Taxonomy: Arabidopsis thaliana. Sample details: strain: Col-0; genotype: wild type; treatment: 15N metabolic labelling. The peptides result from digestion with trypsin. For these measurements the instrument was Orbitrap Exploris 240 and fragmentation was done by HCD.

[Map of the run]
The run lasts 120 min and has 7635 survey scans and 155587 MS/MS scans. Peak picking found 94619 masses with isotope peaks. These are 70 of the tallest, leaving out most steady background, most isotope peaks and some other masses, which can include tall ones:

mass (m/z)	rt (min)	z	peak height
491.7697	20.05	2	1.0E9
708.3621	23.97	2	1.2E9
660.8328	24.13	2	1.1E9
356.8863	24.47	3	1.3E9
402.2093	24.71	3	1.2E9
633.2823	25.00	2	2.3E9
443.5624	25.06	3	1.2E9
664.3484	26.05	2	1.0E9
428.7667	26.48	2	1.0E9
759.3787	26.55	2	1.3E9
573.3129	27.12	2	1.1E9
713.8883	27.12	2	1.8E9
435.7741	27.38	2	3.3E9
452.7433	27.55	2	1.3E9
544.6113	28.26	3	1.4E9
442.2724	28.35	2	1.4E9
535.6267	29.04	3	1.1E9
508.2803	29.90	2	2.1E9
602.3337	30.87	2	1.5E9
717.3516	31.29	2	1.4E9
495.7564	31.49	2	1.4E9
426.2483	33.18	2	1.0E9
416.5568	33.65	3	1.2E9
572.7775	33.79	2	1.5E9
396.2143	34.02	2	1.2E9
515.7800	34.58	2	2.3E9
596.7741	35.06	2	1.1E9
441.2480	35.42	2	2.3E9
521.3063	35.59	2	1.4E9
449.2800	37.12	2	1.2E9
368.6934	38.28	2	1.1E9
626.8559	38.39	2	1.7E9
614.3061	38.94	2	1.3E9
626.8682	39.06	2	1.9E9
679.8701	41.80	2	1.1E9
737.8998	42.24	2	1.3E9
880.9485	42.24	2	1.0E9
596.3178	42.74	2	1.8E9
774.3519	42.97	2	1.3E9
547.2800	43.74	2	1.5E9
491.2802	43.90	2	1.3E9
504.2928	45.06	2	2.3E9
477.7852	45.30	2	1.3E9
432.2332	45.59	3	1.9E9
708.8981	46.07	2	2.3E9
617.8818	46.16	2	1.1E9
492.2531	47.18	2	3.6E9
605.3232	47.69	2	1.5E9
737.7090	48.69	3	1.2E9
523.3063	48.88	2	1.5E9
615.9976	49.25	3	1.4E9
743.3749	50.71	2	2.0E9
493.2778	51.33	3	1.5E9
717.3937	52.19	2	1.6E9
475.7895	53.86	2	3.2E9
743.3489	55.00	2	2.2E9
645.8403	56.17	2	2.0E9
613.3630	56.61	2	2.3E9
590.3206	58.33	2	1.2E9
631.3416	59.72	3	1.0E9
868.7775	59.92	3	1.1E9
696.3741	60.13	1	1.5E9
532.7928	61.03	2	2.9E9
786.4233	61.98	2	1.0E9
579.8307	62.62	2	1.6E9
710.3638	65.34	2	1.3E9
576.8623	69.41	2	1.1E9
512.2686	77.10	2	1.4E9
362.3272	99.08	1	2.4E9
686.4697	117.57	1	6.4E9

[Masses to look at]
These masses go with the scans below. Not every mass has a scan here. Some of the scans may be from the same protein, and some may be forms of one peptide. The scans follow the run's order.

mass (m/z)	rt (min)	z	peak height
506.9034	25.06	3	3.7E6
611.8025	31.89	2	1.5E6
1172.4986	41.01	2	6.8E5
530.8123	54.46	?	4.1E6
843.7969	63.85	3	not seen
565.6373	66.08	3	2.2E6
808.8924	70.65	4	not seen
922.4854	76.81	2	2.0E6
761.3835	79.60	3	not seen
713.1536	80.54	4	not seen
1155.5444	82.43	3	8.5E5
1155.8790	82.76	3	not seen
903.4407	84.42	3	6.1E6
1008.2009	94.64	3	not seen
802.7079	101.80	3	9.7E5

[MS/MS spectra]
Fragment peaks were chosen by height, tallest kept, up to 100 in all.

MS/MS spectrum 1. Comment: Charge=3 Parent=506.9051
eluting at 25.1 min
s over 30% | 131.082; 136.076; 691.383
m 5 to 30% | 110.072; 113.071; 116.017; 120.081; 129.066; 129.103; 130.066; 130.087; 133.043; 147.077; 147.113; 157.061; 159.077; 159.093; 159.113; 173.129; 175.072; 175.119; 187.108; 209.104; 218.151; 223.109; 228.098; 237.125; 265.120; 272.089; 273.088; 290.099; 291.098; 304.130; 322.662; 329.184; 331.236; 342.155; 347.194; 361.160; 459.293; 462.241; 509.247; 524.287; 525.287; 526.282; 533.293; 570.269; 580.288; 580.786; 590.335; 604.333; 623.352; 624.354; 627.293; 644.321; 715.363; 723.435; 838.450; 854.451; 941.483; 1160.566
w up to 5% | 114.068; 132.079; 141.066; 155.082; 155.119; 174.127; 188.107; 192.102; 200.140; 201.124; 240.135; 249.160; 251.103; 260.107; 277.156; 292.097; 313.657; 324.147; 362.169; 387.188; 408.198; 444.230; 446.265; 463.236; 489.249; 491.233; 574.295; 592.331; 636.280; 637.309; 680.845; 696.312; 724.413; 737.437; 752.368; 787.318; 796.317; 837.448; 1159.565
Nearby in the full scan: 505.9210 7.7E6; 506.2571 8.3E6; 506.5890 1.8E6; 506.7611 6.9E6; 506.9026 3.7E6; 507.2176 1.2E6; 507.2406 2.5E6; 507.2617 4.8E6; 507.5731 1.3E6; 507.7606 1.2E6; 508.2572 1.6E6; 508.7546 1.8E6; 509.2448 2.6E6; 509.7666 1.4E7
Match: GFHIDGC[+57.0215]QASVEAK
Assignment confidence: near certain
Runners-up: none
From: Xyloglucan endotransglucosylase/hydrolase protein 4 (XTH4, Q39099)
Fragment matches:
  147.113 y1
  129.103 y1-H2O
  218.151 y2
  120.081 Imm-F
  130.087 y1-NH3
  533.293 y5
  604.333 y6
  110.072 Imm-H
  133.043 Imm-C(cam)
  342.155 b3
  715.363 y7-NH3
  347.194 y3
  329.184 y3-H2O
  570.269 b5
  627.293 b6
  787.318 b7
  446.265 y4
  201.124 y2-NH3
  200.140 y2-H2O
  324.147 b3-H2O
Another precursor seems to contribute: SSDVVSYVR/2 at m/z 506.26, with b2 175.072, y1 175.119, b3 290.099, y4 524.287, y5 623.352, y7 837.448

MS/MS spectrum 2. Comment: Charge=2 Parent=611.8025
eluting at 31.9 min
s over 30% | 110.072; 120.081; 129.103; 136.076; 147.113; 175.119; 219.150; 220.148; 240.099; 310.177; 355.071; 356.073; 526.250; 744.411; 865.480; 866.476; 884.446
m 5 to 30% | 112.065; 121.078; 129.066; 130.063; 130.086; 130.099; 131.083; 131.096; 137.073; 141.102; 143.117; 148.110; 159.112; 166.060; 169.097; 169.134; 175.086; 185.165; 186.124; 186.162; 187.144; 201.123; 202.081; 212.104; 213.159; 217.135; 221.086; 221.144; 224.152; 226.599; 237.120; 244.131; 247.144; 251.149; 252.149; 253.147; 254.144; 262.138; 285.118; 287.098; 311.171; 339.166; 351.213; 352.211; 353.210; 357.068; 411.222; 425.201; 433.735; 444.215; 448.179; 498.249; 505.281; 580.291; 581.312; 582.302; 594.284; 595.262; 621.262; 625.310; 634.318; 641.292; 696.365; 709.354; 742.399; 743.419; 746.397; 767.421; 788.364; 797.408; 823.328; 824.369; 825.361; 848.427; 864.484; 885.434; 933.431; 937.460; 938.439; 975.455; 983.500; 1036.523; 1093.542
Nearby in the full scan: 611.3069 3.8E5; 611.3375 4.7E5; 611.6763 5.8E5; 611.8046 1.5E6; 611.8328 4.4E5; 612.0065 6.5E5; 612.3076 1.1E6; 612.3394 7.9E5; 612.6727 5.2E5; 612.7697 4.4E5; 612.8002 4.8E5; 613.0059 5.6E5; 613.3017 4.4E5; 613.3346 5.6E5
Match: [-17.0265]-QQVSTAVTYDK
Assignment confidence: near certain
Runners-up: none
From: Fe-S cluster assembly factor HCF101, chloroplastic (HCF101, Q6STH5)
Fragment matches:
  129.103 y1-H2O
  240.099 b2
  136.076 Imm-Y
  147.113 y1
  526.250 y4
  884.446 y8
  130.086 y1-NH3
  1093.542 y10-H2O
  696.365 y6
  797.408 y7
  212.104 a2
  339.166 b3
  262.138 y2
  425.201 y3
  311.171 a3
  625.310 y5
  244.131 y2-H2O
  983.500 y9

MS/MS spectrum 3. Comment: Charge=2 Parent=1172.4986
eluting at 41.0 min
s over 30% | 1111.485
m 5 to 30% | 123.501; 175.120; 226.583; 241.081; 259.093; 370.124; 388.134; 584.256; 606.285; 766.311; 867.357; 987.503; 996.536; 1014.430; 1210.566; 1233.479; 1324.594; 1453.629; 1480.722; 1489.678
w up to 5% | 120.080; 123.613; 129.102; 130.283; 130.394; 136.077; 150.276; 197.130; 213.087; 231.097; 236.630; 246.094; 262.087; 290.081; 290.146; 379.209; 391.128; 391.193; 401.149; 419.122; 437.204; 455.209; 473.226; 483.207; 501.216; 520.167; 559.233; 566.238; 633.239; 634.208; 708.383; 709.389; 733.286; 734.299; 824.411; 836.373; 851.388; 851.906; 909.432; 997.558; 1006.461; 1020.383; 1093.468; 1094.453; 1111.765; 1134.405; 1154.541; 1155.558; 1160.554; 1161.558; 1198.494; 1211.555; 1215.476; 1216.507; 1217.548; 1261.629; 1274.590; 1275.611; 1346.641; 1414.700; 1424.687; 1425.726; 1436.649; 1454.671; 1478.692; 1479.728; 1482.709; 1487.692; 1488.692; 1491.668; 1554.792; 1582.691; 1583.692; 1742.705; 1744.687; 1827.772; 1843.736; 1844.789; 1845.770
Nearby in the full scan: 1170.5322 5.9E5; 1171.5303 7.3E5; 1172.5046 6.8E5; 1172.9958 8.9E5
Match: EEEITC[+57.0215]EENVPFTC[+57.0215]SQTDR
Assignment confidence: near certain
Runners-up: none
From: Myrosinase 2 (TGG2, Q9C5C2)
Fragment matches:
  1111.485 y9
  175.120 y1
  388.134 b3
  1210.566 y10
  1324.594 y11
  867.357 y7
  259.093 b2
  370.124 b3-H2O
  241.081 b2-H2O
  1453.629 y12
  1233.479 b10
  606.285 y5
  584.256 b5-H2O
  1014.430 y8
  766.311 y6
  391.193 y3
  1094.453 y9-NH3
  1215.476 b10-H2O
  1843.736 y15
  262.087 int. TC[+57.0215]
  1583.692 y13 isotope
  520.167 int. TC[+57.0215]EE
  1093.468 y9-H2O
  1582.691 y13
  1742.705 y14
  391.128 int. TC[+57.0215]E
  501.216 b4
  290.146 y2
  1020.383 b8
  231.097 a2
  473.226 a4
  1134.405 b9
  419.122 int. C[+57.0215]EE
  197.130 int. VP
  483.207 b4-H2O
  290.081 int. C[+57.0215]E
  120.080 Imm-F

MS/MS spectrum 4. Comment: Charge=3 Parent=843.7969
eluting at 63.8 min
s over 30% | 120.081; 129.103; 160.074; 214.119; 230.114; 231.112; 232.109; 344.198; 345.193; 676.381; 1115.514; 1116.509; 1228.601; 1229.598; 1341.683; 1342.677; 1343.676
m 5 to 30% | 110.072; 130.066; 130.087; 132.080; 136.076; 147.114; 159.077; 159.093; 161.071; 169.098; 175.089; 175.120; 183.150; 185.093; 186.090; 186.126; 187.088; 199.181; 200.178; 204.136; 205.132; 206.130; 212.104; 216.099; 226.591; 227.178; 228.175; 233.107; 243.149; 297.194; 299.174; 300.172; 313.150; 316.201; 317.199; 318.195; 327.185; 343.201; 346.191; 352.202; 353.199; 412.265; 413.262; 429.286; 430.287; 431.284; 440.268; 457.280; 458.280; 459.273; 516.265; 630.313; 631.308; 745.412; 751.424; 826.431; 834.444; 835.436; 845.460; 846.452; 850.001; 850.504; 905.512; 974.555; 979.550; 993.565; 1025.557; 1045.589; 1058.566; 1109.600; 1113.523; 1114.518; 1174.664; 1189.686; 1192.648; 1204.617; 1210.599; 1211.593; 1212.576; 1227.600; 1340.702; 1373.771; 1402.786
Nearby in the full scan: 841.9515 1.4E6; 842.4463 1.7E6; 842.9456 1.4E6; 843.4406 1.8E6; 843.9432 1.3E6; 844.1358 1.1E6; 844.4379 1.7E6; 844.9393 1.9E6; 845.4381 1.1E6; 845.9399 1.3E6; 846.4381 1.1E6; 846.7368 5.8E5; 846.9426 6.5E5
Match: VNVTMSAQPAKPIFAGQLPFGLSR
Assignment confidence: very likely
Runners-up: none
From: Fe-S cluster assembly factor HCF101, chloroplastic (HCF101, Q6STH5)
Fragment matches:
  120.081 Imm-F
  214.119 b2
  676.381 y6
  1402.786 y13
  175.120 y1
  459.273 y8++
  974.555 y9
  186.126 a2
  1109.600 b11-H2O
  850.504 y16++ isotope
  850.001 y16++
  1045.589 y10
  1192.648 y11
  905.512 y17-NH3++
  1058.566 y20++
  1174.664 y11-H2O

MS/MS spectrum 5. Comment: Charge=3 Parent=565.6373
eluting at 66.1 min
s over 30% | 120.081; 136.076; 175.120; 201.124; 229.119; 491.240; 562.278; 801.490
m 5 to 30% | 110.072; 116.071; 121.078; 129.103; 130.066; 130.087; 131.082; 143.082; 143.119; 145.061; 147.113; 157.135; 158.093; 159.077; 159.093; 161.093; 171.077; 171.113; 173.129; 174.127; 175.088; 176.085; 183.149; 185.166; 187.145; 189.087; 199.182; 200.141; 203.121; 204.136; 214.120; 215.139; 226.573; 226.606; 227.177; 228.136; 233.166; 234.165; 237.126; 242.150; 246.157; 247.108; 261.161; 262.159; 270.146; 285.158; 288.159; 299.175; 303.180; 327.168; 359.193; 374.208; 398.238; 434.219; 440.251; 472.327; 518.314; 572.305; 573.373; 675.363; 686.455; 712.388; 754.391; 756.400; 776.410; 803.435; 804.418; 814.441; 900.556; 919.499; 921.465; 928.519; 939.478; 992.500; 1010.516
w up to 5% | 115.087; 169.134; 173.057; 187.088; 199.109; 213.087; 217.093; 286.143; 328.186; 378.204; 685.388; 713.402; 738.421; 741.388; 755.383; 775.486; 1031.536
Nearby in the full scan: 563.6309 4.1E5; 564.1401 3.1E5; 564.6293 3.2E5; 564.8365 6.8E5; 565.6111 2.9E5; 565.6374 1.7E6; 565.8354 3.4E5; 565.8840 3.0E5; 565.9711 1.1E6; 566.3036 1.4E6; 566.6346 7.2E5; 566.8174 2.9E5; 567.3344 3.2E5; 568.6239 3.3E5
Match: STVAVNLAYTLAGMGAR
Assignment confidence: near certain
Runners-up: none
From: Fe-S cluster assembly factor HCF101, chloroplastic (HCF101, Q6STH5)
Fragment matches:
  136.076 Imm-Y
  562.278 y6
  491.240 y5
  175.120 y1
  675.363 y7
  776.410 y8
  189.087 b2
  939.478 y9
  270.146 b3-H2O
  161.093 a2
  171.077 b2-H2O
  303.180 y3
  359.193 b4
  434.219 y4
  285.158 int. AVN
  1010.516 y10
  398.238 int. AVNL
  288.159 b3
  572.305 b6
  246.157 y2
  158.093 y1-NH3
  242.150 int. LAG
  992.500 y10-H2O
  921.465 y9-H2O
  919.499 b9
  440.251 b5-H2O
  738.421 b8-H2O
  685.388 b7
  378.204 int. YTL
Another precursor seems to contribute: DIVDITLIAR/2 at m/z 564.84, with b2 229.119, b3 328.186, y4 472.327, y5 573.373, y6 686.455, y7 801.490, y8 900.556

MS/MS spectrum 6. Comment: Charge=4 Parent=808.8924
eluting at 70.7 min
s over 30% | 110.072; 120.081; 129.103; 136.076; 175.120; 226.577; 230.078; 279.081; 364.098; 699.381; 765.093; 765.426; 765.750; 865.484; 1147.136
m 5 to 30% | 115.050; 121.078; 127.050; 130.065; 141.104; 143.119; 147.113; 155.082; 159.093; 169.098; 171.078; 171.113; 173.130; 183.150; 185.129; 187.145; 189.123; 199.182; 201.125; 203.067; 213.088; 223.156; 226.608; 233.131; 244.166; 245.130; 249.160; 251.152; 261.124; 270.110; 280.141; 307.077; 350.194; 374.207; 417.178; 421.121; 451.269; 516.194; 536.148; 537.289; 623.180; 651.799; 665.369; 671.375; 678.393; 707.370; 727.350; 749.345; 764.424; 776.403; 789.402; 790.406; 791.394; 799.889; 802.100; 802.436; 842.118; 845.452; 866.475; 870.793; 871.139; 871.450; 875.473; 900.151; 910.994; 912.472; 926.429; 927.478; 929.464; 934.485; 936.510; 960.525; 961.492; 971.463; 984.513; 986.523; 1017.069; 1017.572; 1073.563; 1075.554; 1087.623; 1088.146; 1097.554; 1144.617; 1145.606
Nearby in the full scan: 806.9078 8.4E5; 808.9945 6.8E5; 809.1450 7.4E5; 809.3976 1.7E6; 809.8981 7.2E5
Match: C[+39.9949]YGGDSSTEPYIVAHNQLLAHATVVDLYR
Assignment confidence: likely
Runners-up: none
From: Myrosinase 2 (TGG2, Q9C5C2), if the peptide is right
Fragment matches:
  765.426 y20+++ isotope
  136.076 Imm-Y
  110.072 Imm-H
  364.098 b3
  765.093 y20+++
  279.081 a2
  1147.136 y20++
  230.078 int. GGD
  175.120 y1
  865.484 y7
  1144.617 y10
  1073.563 y9
  307.077 b2
  960.525 y17++
  910.994 y16++
  875.473 y15++
  421.121 b4
  936.510 y8
  1017.572 y18++ isotope
  536.148 b5
  537.289 y9++
  623.180 b6
  1017.069 y18++
  870.793 y23+++
  665.369 y5
  678.393 y18+++
  280.141 int. AHA
  866.475 y15-H2O++
  374.207 y6-NH3++
  764.424 y6
  451.269 y3

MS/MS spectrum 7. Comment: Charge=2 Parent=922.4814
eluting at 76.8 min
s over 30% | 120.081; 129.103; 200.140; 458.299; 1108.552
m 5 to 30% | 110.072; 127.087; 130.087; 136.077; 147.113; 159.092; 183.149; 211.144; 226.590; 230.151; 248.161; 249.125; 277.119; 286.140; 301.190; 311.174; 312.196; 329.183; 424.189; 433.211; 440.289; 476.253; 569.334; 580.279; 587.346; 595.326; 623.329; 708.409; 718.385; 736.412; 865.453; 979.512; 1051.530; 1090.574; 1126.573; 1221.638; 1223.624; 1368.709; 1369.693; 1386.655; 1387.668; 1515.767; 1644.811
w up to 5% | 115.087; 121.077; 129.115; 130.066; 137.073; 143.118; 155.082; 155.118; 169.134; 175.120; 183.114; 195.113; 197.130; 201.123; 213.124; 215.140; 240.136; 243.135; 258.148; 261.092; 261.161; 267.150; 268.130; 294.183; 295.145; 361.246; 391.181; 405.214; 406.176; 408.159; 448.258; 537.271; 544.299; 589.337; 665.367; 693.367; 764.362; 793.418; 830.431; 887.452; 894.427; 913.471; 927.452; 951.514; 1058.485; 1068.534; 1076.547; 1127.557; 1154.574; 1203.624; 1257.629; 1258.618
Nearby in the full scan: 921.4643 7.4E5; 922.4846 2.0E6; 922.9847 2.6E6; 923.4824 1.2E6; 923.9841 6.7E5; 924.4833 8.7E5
Match: AKEFFLGWFMEPLTK
Assignment confidence: near certain
Runners-up: none
From: Myrosinase 2 (TGG2, Q9C5C2)
Fragment matches:
  129.103 y1-H2O
  458.299 y4
  1108.552 y9
  200.140 b2
  120.081 Imm-F
  248.161 y2
  1221.638 y10
  329.183 b3
  865.453 y7
  1368.709 y11
  1051.530 y8
  147.113 y1
  718.385 y6
  736.412 b6
  476.253 b4
  424.189 int. EFF
  1515.767 y12
  1644.811 y13
  623.329 b5
  311.174 b3-H2O
  277.119 int. EF
  159.092 Imm-W
  301.190 a3
  130.087 y1-NH3
  183.149 int. PL-CO
  211.144 int. PL
  569.334 y5-H2O
  587.346 y5
  312.196 int. PLT
  230.151 y2-H2O
  979.512 b8
  1387.668 b11 isotope
  1386.655 b11
  595.326 a5
  249.125 int. EF-CO
  1126.573 b9
  708.409 a6
  440.289 y4-H2O
  406.176 int. EFF-H2O
  391.181 int. GWF
  793.418 b7
  215.140 int. LT
  183.114 b2-NH3
  448.258 a4
  408.159 int. FME
  361.246 y3
  261.161 int. FL
  951.514 a8
  295.145 int. FF
  913.471 parent-H2O++
  261.092 int. ME
  267.150 int. FF-CO
  537.271 int. EFFL
  197.130 int. LT-H2O
  405.214 int. KEF
  294.183 int. PLT-H2O
  1203.624 y10-H2O
  1257.629 b10

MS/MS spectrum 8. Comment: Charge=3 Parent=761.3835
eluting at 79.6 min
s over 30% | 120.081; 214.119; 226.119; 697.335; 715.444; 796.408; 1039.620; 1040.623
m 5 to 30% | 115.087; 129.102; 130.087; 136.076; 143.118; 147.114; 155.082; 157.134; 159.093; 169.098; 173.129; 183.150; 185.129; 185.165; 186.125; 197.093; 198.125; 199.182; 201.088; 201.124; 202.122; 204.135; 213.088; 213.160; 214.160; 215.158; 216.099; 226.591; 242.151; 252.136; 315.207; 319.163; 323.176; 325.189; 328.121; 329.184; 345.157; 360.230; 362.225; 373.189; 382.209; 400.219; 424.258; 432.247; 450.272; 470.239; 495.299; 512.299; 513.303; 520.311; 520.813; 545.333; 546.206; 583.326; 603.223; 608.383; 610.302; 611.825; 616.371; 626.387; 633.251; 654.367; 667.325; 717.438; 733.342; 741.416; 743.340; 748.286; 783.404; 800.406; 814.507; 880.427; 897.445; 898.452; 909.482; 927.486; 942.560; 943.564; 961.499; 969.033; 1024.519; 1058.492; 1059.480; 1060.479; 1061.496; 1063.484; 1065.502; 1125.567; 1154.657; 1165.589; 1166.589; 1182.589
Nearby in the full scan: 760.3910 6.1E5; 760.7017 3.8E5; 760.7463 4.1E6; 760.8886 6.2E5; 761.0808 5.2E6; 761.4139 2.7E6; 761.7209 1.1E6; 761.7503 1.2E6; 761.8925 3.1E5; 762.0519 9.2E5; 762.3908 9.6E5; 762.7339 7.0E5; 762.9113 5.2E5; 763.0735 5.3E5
Match: ALSQIIDPDFGTDIVSC[+57.0215]GFVK
Assignment confidence: near certain
Runners-up: none
From: Fe-S cluster assembly factor HCF101, chloroplastic (HCF101, Q6STH5)
Fragment matches:
  120.081 Imm-F
  796.408 y7
  697.335 y6
  157.134 a2
  147.114 y1
  513.303 b5
  185.129 b2
  1024.519 y9
  129.102 y1-H2O
  909.482 y8
  400.219 b4
  633.251 int. PDFGTD
  495.299 b5-H2O
  610.302 y5
  130.087 y1-NH3
  1182.589 y11
  608.383 b6-H2O
  450.272 y4
  1125.567 y10
  741.416 b7
  382.209 b4-H2O
  626.387 b6
  329.184 int. LSQ
Another precursor seems to contribute: VNMPPGAFIAENPQVVALLDGK/3 at m/z 760.75, with y2 204.135, b2 214.119, y3 319.163, y4 432.247, y5 545.333, y6 616.371, b7 667.325, y8 814.507, y9 942.560, y10 1039.620

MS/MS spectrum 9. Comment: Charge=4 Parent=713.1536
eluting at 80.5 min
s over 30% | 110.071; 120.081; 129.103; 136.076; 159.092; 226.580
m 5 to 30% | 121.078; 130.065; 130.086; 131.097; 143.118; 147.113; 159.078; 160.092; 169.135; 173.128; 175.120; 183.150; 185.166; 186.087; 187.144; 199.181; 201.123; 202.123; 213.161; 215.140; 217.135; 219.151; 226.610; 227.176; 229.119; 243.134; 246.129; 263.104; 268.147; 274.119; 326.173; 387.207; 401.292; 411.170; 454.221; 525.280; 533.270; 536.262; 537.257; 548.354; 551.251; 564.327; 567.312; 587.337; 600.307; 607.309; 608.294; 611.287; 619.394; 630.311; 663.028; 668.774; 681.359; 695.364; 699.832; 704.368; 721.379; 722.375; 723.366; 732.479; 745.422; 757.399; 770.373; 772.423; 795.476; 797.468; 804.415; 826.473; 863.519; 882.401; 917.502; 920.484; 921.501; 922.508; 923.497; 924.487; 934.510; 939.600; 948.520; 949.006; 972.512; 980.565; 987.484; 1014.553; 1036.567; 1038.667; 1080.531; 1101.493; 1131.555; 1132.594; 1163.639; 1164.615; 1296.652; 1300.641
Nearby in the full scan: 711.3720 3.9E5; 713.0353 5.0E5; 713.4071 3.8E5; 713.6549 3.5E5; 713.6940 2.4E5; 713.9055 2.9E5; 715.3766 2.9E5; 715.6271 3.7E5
Match: NDKIELIKPGSLQHLGENMLAFLLR
Assignment confidence: very likely
Runners-up: none
From: Vacuolar membrane protease (At5g20655, Q0WVZ7)
Fragment matches:
  120.081 Imm-F
  110.071 Imm-H
  948.520 y17++
  175.120 y1
  619.394 y5
  1163.639 y10
  826.473 b7
  732.479 y6
  600.307 b5
  548.354 y4
  401.292 y3
  863.519 y7
  663.028 b18+++
  695.364 b6-H2O
  454.221 b4-NH3

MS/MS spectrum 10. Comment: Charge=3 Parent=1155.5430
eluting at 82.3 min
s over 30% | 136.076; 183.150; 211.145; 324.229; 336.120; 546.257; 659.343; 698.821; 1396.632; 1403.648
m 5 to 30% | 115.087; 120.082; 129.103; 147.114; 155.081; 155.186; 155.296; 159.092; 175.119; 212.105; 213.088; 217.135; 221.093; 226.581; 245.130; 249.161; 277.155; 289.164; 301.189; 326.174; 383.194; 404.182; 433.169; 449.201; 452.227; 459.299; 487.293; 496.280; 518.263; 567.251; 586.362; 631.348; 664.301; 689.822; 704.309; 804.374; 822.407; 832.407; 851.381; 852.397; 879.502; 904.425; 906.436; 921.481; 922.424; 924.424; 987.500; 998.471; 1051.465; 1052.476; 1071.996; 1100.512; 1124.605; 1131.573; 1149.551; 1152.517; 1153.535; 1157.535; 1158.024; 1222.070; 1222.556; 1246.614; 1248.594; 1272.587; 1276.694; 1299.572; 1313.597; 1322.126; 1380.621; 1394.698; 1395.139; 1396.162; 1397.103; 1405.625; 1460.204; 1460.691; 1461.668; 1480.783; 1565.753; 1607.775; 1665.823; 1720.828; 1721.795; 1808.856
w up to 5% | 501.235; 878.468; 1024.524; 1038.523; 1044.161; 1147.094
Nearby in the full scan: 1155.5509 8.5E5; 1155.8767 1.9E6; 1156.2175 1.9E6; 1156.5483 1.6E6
Match: YGDPLIYVTENGFSTSGGPIPFTEAFHDYNR
Assignment confidence: near certain
Runners-up: none
From: Myrosinase 2 (TGG2, Q9C5C2)
Fragment matches:
  1396.632 y11
  211.145 int. PL
  659.343 b6
  183.150 int. PL-CO
  136.076 Imm-Y
  546.257 b5
  698.821 y11++
  1403.648 y25++
  324.229 int. PLI
  336.120 b3
  452.227 y3
  704.309 y5
  922.424 y7
  1322.126 y24++
  822.407 b7
  1152.517 y9
  567.251 y4
  1272.587 y23++
  175.119 y1
  851.381 y6
  120.082 Imm-F
  921.481 b8
  487.293 int. PLIY
  1100.512 y20++
  1395.139 y25-NH3++
  383.194 int. GDPL
  326.174 int. DPL
  518.263 a5
  631.348 a6
  1052.476 y8 isotope
  1051.465 y8
  1720.828 y15
  249.161 int. IY-CO
  221.093 b2
  1157.535 y21++
  1460.204 y26++
  586.362 int. PLIYV
  217.135 int. PF-CO
  289.164 y2
  277.155 int. IY
  852.397 y15-NH3++
  1149.551 parent-H2O+++
  689.822 y11-H2O++
  998.471 y18++
  1222.070 y22++
  1071.996 y19++
  213.088 int. DP
  1248.594 b11-NH3
  433.169 b4
  245.130 int. PF
  212.105 int. GGP
  1299.572 y10
  904.425 y16++
  1313.597 y24-NH3++
  155.081 int. GP
  832.407 y14++

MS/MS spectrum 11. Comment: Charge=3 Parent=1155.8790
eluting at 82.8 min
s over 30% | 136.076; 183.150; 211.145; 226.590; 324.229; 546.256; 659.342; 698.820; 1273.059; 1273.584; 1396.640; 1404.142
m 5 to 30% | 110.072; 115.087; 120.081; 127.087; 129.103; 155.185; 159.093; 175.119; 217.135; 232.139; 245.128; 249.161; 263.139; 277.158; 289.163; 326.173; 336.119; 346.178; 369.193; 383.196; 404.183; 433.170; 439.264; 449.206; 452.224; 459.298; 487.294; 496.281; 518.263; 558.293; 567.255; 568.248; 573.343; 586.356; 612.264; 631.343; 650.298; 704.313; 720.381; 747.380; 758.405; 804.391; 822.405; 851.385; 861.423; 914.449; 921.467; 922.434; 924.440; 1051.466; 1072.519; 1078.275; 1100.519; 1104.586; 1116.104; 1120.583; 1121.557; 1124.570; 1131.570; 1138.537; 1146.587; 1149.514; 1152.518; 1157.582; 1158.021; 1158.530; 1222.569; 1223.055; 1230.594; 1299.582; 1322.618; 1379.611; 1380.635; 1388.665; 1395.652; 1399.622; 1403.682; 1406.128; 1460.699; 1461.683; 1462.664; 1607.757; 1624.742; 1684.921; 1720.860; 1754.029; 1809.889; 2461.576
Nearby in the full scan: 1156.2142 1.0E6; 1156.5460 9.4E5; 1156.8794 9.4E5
Compared with scan 10, this peptide measures about 1.01 Da heavier. Shared peaks include that scan's y6, y7, y8, y9, y10, y11, y11++ and y20++. Shifted by that mass, divided by the ion's charge: that scan's y21++ to 1158.021, y24++ to 1322.618, y25++ to 1404.142, y26++ to 1460.699.
Match: YGDPLIYVTEN[+0.9840]GFSTSGGPIPFTEAFHDYNR
Assignment confidence: near certain
Runners-up: none
From: Myrosinase 2 (TGG2, Q9C5C2)
Fragment matches:
  1396.640 y11
  211.145 int. PL
  659.342 b6
  183.150 int. PL-CO
  136.076 Imm-Y
  546.256 b5
  698.820 y11++
  324.229 int. PLI
  1404.142 y25++
  1273.059 y23++
  1100.519 y20++
  704.313 y5
  1158.530 y21++ isotope
  336.119 b3
  922.434 y7
  175.119 y1
  120.081 Imm-F
  822.405 b7
  452.224 y3
  1152.518 y9
  567.255 y4
  487.294 int. PLIY
  921.467 b8
  1322.618 y24++
  851.385 y6
  1051.466 y8
  1158.021 y21++
  518.263 a5
  449.206 int. FTEA
  277.158 int. IY
  804.391 b7-H2O
  1460.699 y26++
  217.135 int. PF-CO
  1379.611 y11-NH3
  289.163 y2
  326.173 int. DPL
  1149.514 y21-NH3++
  433.170 b4
  631.343 a6
  1299.582 y10
  346.178 int. PFT
  249.161 int. IY-CO
  568.248 y9-NH3++
  383.196 int. GDPL
  110.072 Imm-H
  650.298 y10++
  263.139 int. YV
  245.128 int. PF

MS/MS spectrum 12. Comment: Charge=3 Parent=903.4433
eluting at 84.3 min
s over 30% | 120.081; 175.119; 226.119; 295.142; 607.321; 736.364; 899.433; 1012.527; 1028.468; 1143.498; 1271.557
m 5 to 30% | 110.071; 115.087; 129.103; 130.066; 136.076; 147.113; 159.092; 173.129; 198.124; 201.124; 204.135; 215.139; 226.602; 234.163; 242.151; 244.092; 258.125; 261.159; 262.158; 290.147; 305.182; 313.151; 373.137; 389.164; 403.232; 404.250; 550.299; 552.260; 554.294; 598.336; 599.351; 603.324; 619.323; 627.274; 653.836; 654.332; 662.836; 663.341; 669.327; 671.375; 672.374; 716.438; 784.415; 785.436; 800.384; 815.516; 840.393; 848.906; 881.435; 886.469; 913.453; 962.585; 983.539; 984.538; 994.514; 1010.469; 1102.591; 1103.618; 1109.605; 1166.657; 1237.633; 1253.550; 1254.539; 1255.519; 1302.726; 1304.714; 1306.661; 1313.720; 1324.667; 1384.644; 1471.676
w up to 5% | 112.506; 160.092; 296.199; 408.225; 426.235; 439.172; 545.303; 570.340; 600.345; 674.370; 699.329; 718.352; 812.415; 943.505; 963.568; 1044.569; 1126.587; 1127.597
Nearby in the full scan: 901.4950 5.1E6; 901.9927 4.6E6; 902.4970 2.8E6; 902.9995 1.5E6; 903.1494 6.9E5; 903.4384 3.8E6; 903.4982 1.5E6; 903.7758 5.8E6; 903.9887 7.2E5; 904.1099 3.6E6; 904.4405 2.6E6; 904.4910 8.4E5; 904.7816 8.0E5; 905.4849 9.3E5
Match: VTLFHWDLPQSLQDEYEGFLDR
Assignment confidence: near certain
Runners-up: none
From: Myrosinase 2 (TGG2, Q9C5C2)
Fragment matches:
  1012.527 b8
  1143.498 y9
  607.321 y5
  1271.557 y10
  226.119 int. PQ
  120.081 Imm-F
  736.364 y6
  1028.468 y8
  175.119 y1
  295.142 int. PQS-H2O
  159.092 Imm-W
  136.076 Imm-Y
  173.129 a2
  1254.539 y10-NH3
  984.538 a8
  1471.676 y12
  1306.661 b11-H2O
  313.151 int. PQS
  201.124 b2
  403.232 y3
  598.336 b5
  784.415 b6
  654.332 b11-NH3++
  1237.633 b10
  653.836 b11-H2O++
  110.071 Imm-H
  994.514 b8-H2O
  290.147 y2
  1384.644 y11
  1010.469 y8-H2O
  1253.550 y10-H2O
  215.139 int. TL
  261.159 int. LF
  244.092 int. QD
  1324.667 b11
  554.294 int. PQSLQ
  242.151 int. LQ
  663.341 b11++ isotope
  550.299 y4
  662.836 b11++
  669.327 int. PQSLQD
  198.124 int. PQ-CO
  627.274 y10-H2O++
  881.435 b7-H2O
  619.323 b10++
  552.260 int. HWDL
  373.137 int. QDE
  570.340 a5
  296.199 b3-H2O
  426.235 int. LPQS
  718.352 y6-H2O
  439.172 int. HWD

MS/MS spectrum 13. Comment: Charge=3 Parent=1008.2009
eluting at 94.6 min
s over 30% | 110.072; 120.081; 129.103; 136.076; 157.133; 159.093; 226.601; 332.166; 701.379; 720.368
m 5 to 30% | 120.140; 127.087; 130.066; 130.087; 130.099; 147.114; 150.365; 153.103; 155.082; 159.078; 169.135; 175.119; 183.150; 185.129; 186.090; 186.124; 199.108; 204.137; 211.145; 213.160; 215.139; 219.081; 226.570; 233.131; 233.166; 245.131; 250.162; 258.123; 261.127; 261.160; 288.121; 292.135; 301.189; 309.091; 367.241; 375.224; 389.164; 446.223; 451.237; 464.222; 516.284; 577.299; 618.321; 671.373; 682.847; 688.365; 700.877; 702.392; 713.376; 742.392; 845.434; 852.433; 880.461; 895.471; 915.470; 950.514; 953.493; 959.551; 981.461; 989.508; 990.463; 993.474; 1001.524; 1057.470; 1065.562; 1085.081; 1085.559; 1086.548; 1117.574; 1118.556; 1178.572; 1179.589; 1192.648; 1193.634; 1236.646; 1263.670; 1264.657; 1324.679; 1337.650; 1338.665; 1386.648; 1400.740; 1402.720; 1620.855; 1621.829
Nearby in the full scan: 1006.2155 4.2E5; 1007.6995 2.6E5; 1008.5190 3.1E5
Match: ALTQFGPHPVSSDALVHALEYVLAEVEK as its M+2 isotope
Assignment confidence: very likely
Runners-up: none
From: Vacuolar membrane protease (At5g20655, Q0WVZ7)
Fragment matches:
  120.081 Imm-F
  110.072 Imm-H
  136.076 Imm-Y
  129.103 y1-H2O
  701.379 y12++ isotope
  157.133 a2
  130.066 y2-NH3++
  1192.648 y10
  1400.740 y12
  147.114 y1
  1117.574 b21++
  852.433 b8
  671.373 y6-NH3
  1085.081 y20++
  950.514 y8
  1338.665 b13 isotope
  1118.556 b11-NH3
  1337.650 b13
  1620.855 b16
  1263.670 y11
  1193.634 y22-NH3++
  130.087 y1-NH3
  375.224 y3
  185.129 b2
  1001.524 parent-H2O+++
  700.877 y12++
  618.321 b6
  389.164 int. VSSD

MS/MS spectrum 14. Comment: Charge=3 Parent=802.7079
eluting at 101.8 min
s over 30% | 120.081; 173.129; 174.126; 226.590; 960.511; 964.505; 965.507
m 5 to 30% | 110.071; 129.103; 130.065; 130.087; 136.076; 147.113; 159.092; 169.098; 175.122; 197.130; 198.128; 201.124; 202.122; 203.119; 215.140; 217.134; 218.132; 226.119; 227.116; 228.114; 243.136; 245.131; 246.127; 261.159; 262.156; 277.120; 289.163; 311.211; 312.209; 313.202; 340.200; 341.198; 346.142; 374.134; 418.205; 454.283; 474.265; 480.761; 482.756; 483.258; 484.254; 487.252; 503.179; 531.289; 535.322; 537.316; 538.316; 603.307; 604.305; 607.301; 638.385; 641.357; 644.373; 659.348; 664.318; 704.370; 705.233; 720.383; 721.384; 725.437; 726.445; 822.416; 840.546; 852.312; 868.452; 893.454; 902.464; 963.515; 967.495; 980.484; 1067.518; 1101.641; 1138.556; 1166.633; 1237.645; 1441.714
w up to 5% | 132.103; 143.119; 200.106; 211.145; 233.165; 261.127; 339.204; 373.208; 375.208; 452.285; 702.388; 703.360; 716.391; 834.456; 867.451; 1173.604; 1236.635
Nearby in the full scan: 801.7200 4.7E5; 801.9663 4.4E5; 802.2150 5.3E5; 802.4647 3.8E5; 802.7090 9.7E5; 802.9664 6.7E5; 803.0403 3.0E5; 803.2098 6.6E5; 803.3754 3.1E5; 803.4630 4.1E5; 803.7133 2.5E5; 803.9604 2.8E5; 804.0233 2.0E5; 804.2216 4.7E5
Match: [-17.0265]-QDFESDFIFGVASSAYQIEGGR
Assignment confidence: near certain
Runners-up: none
From: Myrosinase 2 (TGG2, Q9C5C2)
Fragment matches:
  120.081 Imm-F
  175.122 y1
  136.076 Imm-Y
  1067.518 y10
  822.416 y7
  531.289 y5
  893.454 y8
  503.179 b4
  659.348 y6
  418.205 y4
  1138.556 y11
  980.484 y9
  374.134 b3
  705.233 b6
  289.163 y3
  346.142 a3
  1441.714 y14
  852.312 b7

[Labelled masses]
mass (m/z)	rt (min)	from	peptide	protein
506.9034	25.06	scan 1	GFHIDGC[+57.0215]QASVEAK	XTH4
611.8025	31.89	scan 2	[-17.0265]-QQVSTAVTYDK	HCF101
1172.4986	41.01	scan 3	EEEITC[+57.0215]EENVPFTC[+57.0215]SQTDR	TGG2
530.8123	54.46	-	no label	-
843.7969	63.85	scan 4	VNVTMSAQPAKPIFAGQLPFGLSR	HCF101
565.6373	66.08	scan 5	STVAVNLAYTLAGMGAR	HCF101
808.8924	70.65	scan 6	C[+39.9949]YGGDSSTEPYIVAHNQLLAHATVVDLYR (uncertain)	TGG2, if the peptide is right
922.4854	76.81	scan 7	AKEFFLGWFMEPLTK	TGG2
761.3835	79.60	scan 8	ALSQIIDPDFGTDIVSC[+57.0215]GFVK	HCF101
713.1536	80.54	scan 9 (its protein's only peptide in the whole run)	NDKIELIKPGSLQHLGENMLAFLLR	Vacuolar membrane protease (Q0WVZ7) (rests on one peptide)
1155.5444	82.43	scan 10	YGDPLIYVTENGFSTSGGPIPFTEAFHDYNR	TGG2
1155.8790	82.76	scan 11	YGDPLIYVTEN[+0.9840]GFSTSGGPIPFTEAFHDYNR	TGG2
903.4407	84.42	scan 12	VTLFHWDLPQSLQDEYEGFLDR	TGG2
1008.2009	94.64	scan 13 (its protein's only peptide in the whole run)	ALTQFGPHPVSSDALVHALEYVLAEVEK as its M+2 isotope	Vacuolar membrane protease (Q0WVZ7) (rests on one peptide)
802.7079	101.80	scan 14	[-17.0265]-QDFESDFIFGVASSAYQIEGGR	TGG2

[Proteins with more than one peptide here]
- Scans 2, 4, 5 and 8: 4 peptides of Fe-S cluster assembly factor HCF101, chloroplastic (HCF101, Q6STH5). These scans cover residues 86-106, 151-174, 191-207 and 424-434 of its 532 residues.
- Scans 3, 7, 10, 11, 12 and 14: 5 peptides of Myrosinase 2 (TGG2, Q9C5C2). These scans cover residues 31-49, 53-74, 167-188, 307-321 and 421-451 of its 547 residues. Scan 6 may belong here too.
- Scans 9 and 13: 2 peptides of Vacuolar membrane protease (At5g20655, Q0WVZ7). These scans cover residues 92-119 and 335-359 of its 910 residues.